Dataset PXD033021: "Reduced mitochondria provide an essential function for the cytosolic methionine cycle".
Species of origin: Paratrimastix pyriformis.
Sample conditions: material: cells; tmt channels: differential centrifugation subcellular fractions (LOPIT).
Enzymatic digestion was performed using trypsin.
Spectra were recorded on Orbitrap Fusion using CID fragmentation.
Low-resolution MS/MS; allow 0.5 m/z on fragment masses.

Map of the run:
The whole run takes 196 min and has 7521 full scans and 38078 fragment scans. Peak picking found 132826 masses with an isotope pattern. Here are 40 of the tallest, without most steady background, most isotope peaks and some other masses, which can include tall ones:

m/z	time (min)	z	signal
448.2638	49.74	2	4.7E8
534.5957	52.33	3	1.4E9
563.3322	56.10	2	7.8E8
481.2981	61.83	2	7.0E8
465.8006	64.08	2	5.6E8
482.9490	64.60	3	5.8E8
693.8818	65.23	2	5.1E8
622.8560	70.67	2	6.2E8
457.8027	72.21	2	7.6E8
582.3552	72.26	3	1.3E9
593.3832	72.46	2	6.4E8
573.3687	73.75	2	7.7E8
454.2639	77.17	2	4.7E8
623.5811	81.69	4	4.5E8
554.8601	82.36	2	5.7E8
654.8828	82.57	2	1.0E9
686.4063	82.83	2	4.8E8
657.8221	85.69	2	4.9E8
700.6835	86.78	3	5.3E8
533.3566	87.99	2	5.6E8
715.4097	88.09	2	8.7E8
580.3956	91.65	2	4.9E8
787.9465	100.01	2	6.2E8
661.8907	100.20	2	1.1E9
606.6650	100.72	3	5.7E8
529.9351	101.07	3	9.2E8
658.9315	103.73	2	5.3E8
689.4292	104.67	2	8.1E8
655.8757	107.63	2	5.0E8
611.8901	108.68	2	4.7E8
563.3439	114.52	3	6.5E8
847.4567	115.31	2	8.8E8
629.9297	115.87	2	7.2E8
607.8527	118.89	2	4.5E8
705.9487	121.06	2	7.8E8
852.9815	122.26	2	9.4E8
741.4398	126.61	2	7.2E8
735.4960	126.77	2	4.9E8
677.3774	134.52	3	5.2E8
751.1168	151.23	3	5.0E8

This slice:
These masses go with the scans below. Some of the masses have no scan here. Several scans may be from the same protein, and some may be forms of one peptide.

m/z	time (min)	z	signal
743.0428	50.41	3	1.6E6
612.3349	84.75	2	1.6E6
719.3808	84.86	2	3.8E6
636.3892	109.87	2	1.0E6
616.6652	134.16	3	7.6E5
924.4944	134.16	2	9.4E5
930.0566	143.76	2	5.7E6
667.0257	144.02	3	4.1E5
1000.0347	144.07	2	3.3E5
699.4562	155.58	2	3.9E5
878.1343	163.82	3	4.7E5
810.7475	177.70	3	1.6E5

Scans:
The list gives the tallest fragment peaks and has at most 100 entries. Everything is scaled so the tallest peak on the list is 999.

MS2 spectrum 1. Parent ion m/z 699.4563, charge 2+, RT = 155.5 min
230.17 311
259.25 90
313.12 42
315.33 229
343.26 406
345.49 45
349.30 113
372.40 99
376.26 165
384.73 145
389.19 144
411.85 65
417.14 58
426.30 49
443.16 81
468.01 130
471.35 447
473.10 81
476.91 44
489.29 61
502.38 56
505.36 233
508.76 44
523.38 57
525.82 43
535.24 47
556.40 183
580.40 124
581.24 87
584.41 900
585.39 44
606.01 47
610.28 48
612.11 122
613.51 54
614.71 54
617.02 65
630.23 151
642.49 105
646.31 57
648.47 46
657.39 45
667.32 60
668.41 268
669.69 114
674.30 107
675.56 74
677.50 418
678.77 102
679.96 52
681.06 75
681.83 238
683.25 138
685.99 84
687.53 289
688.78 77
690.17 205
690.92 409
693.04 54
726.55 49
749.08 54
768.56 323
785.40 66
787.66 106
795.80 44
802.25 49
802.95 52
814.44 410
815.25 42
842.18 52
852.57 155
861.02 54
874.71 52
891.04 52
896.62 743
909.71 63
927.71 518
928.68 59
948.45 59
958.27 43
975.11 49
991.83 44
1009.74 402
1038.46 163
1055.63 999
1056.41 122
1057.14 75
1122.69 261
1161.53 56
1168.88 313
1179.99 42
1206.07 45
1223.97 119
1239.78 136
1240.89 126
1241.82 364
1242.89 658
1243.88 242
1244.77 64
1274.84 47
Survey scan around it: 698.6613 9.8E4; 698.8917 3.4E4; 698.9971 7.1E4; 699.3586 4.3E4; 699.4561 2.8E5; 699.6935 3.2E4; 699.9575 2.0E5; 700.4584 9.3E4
Interpretation: [TMT6plex]-LQLLAQILTR
Estimated confidence: 99%
Protein: Non-specific serine/threonine protein kinase (PAPYR_10466, A0ABQ8UD23)
Explained peaks:
mz,ion
389.19,y3+
502.38,y4+
814.44,y7+
927.71,y8+
1055.63,y9+
343.26,b1+
471.35,b2+
584.41,b3+
768.56,b5+
896.62,b6+
1009.74,b7+
1122.69,b8+
259.25,y2-NH3+
315.33,a1+
556.40,a3+
585.39,b3+ isotope
815.25,y7+ isotope
928.68,y8+ isotope

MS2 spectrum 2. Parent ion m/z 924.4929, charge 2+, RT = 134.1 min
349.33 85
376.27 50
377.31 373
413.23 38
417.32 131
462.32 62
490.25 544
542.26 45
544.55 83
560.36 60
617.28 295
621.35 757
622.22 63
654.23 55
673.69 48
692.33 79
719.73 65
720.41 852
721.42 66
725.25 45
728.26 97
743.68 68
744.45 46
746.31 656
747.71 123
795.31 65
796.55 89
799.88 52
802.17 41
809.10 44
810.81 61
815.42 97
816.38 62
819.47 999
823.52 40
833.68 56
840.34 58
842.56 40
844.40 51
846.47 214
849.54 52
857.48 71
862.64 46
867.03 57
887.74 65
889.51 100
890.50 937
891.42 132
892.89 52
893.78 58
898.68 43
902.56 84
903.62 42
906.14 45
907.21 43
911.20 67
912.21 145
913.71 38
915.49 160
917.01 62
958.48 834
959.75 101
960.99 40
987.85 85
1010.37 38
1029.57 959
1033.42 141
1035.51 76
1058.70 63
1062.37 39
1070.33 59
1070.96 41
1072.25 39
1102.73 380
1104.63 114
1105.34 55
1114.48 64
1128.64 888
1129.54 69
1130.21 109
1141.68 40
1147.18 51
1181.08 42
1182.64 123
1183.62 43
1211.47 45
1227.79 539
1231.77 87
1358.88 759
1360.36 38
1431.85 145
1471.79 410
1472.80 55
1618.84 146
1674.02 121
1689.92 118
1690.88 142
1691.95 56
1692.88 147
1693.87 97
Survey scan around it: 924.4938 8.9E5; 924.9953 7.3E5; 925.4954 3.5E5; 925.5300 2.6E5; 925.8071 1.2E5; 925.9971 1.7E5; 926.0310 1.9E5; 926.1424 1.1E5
Interpretation: [TMT6plex]-FIMVVAPDEAELER
Estimated confidence: 99%
Protein: guanylate kinase (PAPYR_2132, A0ABQ8USY2)
Explained peaks:
mz,ion
417.32,y3+
617.28,y5+
746.31,y6+
958.48,y8+
1029.57,y9+
1128.64,y10+
1227.79,y11+
1358.88,y12+
1471.79,y13+
377.31,b1+
490.25,b2+
621.35,b3+
720.41,b4+
819.47,b5+
890.50,b6+
987.85,b7+
1102.73,b8+
1231.77,b9+
1431.85,b11+
1674.02,b13+
844.40,y7-NH3+
349.33,a1+
462.32,a2+
692.33,a4+
862.64,a6+
915.49,precursor-H2O++
622.22,b3+ isotope
721.42,b4+ isotope
891.42,b6+ isotope
1129.54,y10+ isotope
1472.80,y13+ isotope

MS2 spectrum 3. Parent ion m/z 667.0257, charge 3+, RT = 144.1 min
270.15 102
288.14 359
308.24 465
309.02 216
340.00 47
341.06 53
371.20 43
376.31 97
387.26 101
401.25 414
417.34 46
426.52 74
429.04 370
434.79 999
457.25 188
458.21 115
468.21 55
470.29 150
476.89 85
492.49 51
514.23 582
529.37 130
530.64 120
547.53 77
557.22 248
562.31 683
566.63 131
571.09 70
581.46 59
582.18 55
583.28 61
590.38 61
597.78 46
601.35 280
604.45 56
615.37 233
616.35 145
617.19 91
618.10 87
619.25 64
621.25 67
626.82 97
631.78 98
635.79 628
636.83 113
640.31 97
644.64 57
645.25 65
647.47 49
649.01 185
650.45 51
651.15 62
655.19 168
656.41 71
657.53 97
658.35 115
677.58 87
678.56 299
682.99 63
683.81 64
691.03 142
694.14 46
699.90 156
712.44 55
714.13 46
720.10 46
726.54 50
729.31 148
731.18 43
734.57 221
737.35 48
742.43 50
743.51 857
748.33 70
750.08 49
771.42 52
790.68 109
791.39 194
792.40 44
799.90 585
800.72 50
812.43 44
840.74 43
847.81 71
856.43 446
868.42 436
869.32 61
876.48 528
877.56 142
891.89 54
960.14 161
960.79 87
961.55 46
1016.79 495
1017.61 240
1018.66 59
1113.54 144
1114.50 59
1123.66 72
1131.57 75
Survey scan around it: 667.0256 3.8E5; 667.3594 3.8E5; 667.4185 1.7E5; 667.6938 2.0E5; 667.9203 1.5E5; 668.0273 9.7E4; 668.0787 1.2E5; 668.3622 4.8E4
Interpretation: [Acetyl]-SSALLSQFPSAPNQAAVLR
Estimated confidence: 99%
Protein: Non-specific serine/threonine protein kinase (PAPYR_10466, A0ABQ8UD23)
Explained peaks:
mz,ion
387.26,y3+
529.37,y5+
657.53,y6+
868.42,y8+
434.79,y8++
470.29,y9++
1123.66,y11+
562.31,y11++
635.79,y12++
699.90,y13++
743.51,y14++
799.90,y15++
401.25,b4+
601.35,b6+
729.31,b7+
876.48,b8+
530.64,b10++
1131.57,b11+
566.63,b11++
626.82,y12-H2O++
691.03,y13-H2O++
734.57,y14-H2O++
583.28,b6-H2O+
1113.54,b11-H2O+
270.15,b3-H2O+ or y2-H2O+
288.14,b3+ or y2+
514.23,b5+ or y10++
856.43,b17++ or y16++
869.32,y8+ isotope
877.56,b8+ isotope
1114.50,b11-H2O+ isotope

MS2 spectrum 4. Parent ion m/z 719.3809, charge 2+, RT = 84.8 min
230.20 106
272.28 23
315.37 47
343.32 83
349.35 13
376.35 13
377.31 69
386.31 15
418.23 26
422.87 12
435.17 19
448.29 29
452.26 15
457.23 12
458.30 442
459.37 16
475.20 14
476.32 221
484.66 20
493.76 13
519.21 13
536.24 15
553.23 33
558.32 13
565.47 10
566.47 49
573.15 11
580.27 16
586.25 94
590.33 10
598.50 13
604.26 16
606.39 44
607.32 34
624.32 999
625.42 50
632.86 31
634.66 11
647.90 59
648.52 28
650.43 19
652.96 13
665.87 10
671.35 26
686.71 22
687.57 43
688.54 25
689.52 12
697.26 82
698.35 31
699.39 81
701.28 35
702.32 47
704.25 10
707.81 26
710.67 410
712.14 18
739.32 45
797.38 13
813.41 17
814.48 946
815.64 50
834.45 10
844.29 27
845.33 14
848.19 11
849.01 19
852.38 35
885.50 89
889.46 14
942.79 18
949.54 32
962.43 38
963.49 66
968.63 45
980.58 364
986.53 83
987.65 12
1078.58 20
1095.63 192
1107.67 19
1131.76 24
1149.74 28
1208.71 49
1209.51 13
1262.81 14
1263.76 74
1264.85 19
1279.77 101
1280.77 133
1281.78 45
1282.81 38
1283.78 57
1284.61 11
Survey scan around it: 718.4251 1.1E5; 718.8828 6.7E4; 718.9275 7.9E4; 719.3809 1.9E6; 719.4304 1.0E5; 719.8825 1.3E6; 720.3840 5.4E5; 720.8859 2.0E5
Interpretation: [TMT6plex]-IDQLDATYNR
Estimated confidence: 99%
Protein: t-SNARE coiled-coil homology domain-containing protein (PAPYR_6142, A0ABQ8UIF0)
Explained peaks:
mz,ion
553.23,y4+
624.32,y5+
739.32,y6+
852.38,y7+
980.58,y8+
1095.63,y9+
343.32,b1+
458.30,b2+
586.25,b3+
699.39,b4+
814.48,b5+
885.50,b6+
986.53,b7+
1149.74,b8+
1263.76,b9+
606.39,y5-H2O+
962.43,y8-H2O+
963.49,y8-NH3+
1078.58,y9-NH3+
968.63,b7-H2O+
315.37,a1+
671.35,a4+
710.67,precursor-H2O++
459.37,b2+ isotope
625.42,y5+ isotope
815.64,b5+ isotope
987.65,b7+ isotope
1264.85,b9+ isotope

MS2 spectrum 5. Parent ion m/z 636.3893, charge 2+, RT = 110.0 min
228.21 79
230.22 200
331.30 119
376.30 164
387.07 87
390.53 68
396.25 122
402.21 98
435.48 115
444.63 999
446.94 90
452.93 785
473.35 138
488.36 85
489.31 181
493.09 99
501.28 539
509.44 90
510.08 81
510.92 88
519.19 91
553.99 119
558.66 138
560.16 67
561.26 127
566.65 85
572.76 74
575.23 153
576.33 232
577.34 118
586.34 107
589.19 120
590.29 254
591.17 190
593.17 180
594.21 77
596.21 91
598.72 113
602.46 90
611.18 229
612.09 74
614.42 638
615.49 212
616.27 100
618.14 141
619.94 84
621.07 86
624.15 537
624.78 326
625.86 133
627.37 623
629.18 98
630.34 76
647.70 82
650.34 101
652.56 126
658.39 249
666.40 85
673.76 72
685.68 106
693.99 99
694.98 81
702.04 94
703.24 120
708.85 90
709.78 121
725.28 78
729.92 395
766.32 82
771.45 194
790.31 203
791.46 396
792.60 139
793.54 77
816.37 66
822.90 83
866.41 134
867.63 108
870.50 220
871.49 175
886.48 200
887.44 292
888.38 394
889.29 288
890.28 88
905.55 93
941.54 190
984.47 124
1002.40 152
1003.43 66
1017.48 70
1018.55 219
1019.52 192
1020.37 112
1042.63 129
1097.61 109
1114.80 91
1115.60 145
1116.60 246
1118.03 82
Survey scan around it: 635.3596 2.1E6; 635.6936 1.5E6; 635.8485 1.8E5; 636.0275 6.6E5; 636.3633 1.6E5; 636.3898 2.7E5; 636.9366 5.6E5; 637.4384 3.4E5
Interpretation: [TMT6plex]-TAVLPC[Carbamidomethyl]LLR
Estimated confidence: 98%
Protein: Non-specific serine/threonine protein kinase (PAPYR_10466, A0ABQ8UD23)
Explained peaks:
mz,ion
561.26,y4+
658.39,y5+
771.45,y6+
870.50,y7+
941.54,y8+
331.30,b1+
402.21,b2+
501.28,b3+
614.42,b4+
1097.61,b8+
473.35,a3+
627.37,precursor-H2O++
615.49,b4+ isotope

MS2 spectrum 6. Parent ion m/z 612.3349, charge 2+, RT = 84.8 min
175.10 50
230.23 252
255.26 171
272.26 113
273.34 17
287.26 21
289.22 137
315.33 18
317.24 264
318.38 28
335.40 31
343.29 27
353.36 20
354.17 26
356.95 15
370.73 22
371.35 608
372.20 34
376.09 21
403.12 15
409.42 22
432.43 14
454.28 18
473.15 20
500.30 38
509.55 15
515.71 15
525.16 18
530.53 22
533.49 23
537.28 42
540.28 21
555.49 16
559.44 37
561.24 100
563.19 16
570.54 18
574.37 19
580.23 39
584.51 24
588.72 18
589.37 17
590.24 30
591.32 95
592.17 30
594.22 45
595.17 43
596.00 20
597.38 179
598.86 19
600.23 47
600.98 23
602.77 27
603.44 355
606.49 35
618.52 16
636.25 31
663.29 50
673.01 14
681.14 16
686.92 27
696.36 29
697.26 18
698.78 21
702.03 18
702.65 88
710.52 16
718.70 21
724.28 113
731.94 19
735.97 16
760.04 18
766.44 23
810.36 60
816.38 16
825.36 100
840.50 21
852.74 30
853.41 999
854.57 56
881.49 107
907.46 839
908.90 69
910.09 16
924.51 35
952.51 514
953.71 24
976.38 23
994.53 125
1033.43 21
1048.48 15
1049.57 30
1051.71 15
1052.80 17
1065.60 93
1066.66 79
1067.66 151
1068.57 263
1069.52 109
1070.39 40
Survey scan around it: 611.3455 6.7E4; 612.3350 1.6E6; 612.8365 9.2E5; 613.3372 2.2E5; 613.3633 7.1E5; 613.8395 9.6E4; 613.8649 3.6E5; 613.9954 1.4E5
Interpretation: [TMT6plex]-SPFYEVPR
Estimated confidence: 99%
Protein: Non-specific serine/threonine protein kinase (PAPYR_10466, A0ABQ8UD23)
Explained peaks:
mz,ion
175.10,y1+
272.26,y2+
371.35,y3+
500.30,y4+
663.29,y5+
810.36,y6+
907.46,y7+
317.24,b1+
561.24,b3+
724.28,b4+
853.41,b5+
952.51,b6+
1049.57,b7+
354.17,y3-NH3+
289.22,a1+
696.36,a4+
924.51,a6+
603.44,precursor-H2O++
372.20,y3+ isotope
854.57,b5+ isotope

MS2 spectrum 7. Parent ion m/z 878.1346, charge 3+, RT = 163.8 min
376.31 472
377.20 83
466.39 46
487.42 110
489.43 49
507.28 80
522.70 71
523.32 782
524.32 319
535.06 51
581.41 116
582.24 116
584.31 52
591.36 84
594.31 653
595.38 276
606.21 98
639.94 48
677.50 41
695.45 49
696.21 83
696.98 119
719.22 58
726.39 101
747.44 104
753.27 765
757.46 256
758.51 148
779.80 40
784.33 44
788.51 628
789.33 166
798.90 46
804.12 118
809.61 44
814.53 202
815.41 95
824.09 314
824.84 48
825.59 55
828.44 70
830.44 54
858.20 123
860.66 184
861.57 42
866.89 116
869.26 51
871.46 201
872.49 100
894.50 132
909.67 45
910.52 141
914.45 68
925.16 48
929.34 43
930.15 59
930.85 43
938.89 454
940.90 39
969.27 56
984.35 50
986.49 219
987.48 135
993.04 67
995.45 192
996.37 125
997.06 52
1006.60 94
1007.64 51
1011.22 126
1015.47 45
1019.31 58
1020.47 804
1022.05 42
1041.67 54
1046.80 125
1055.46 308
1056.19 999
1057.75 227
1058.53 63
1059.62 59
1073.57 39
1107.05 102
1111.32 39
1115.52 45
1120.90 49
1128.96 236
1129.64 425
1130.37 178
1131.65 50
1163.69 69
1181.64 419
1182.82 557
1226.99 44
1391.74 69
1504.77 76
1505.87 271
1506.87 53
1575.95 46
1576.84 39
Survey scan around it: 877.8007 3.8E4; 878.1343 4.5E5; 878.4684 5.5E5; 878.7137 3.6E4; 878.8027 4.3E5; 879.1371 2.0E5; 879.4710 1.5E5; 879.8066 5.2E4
Interpretation: [TMT6plex]-QEPYFTWPLIAADGGYAFK[TMT6plex]
Estimated confidence: 99%
Protein: Maltose/maltodextrin-binding periplasmic protein (malE, P0AEX9, Escherichia coli)
Explained peaks:
mz,ion
376.31,y1+
523.32,y2+
594.31,y3+
757.46,y4+
814.53,y5+
871.46,y6+
986.49,y7+
726.39,y12++
1073.57,y17++
487.42,b2+
584.31,b3+
747.44,b4+
894.50,b5+
995.45,b6+
1181.64,b7+
591.36,b7++
1391.74,b9+
1504.77,b10+
753.27,b10++
1575.95,b11+
788.51,b11++
824.09,b12++
938.89,b15++
1020.47,b16++
1055.46,b17++
1011.22,b16-H2O++
1046.80,b17-H2O++
1128.96,b18++ or y18-H2O++
377.20,y1+ isotope
524.32,y2+ isotope
595.38,y3+ isotope
758.51,y4+ isotope
815.41,y5+ isotope
872.49,y6+ isotope
987.48,y7+ isotope
996.37,b6+ isotope
1576.84,b11+ isotope

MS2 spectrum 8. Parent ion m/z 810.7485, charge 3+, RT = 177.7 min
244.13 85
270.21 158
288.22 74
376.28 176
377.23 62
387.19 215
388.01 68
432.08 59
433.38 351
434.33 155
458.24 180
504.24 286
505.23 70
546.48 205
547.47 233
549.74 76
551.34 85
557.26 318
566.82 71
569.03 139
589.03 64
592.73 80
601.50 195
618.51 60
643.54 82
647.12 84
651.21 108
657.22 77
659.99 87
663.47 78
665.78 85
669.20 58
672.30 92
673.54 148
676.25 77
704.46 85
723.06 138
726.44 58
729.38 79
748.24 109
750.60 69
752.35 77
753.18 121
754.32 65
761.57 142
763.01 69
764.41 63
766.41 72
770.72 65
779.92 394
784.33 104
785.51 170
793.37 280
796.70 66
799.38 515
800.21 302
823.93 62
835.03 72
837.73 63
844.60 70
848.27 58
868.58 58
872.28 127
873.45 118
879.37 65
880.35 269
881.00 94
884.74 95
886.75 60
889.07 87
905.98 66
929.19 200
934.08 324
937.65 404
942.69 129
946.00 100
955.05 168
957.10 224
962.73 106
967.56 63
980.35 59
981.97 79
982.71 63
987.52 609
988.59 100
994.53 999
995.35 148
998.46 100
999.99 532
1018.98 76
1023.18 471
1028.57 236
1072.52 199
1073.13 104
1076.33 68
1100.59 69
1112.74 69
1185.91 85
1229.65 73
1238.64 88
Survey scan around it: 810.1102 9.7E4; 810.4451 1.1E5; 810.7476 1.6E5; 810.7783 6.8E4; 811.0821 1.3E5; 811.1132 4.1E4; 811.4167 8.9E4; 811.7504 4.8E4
Interpretation: [Acetyl]-SSAVAVDISDLESAYQTFQK[TMT6plex]
Estimated confidence: 99%
Protein: t-SNARE coiled-coil homology domain-containing protein (PAPYR_6142, A0ABQ8UIF0)
Explained peaks:
mz,ion
376.28,y1+
504.24,y2+
601.50,y8++
779.92,y11++
937.65,y14++
288.22,b3+
387.19,b4+
458.24,b5+
557.26,b6+
672.30,b7+
785.51,b8+
1100.59,b11+
1229.65,b12+
955.05,b18-H2O++
1018.98,b19-H2O++
1072.52,y17++ or a11+
377.23,y1+ isotope
388.01,b4+ isotope
505.23,y2+ isotope

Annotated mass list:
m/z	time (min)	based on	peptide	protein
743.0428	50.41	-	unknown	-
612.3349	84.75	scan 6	[TMT6plex]-SPFYEVPR	Non-specific serine/threonine protein kinase (A0ABQ8UD23)
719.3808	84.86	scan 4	[TMT6plex]-IDQLDATYNR	t-SNARE coiled-coil homology domain-containing protein (A0ABQ8UIF0)
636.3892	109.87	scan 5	[TMT6plex]-TAVLPC[Carbamidomethyl]LLR	Non-specific serine/threonine protein kinase (A0ABQ8UD23)
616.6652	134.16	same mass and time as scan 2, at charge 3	[TMT6plex]-FIMVVAPDEAELER	guanylate kinase (A0ABQ8USY2)
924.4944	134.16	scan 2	[TMT6plex]-FIMVVAPDEAELER	guanylate kinase (A0ABQ8USY2)
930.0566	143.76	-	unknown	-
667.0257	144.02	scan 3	[Acetyl]-SSALLSQFPSAPNQAAVLR	Non-specific serine/threonine protein kinase (A0ABQ8UD23)
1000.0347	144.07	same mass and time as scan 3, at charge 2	[Acetyl]-SSALLSQFPSAPNQAAVLR	Non-specific serine/threonine protein kinase (A0ABQ8UD23)
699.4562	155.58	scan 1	[TMT6plex]-LQLLAQILTR	Non-specific serine/threonine protein kinase (A0ABQ8UD23)
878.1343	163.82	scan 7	[TMT6plex]-QEPYFTWPLIAADGGYAFK[TMT6plex]	malE
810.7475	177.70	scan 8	[Acetyl]-SSAVAVDISDLESAYQTFQK[TMT6plex]	t-SNARE coiled-coil homology domain-containing protein (A0ABQ8UIF0)

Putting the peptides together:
- Scans 1, 3, 5 and 6: 4 peptides of Non-specific serine/threonine protein kinase (PAPYR_10466, A0ABQ8UD23). These scans cover residues 2-20, 312-320, 1819-1826 and 1858-1867 of its 2366 residues.
- Scans 4 and 8: 2 peptides of t-SNARE coiled-coil homology domain-containing protein (PAPYR_6142, A0ABQ8UIF0). These scans cover residues 2-21 and 79-88 of its 278 residues.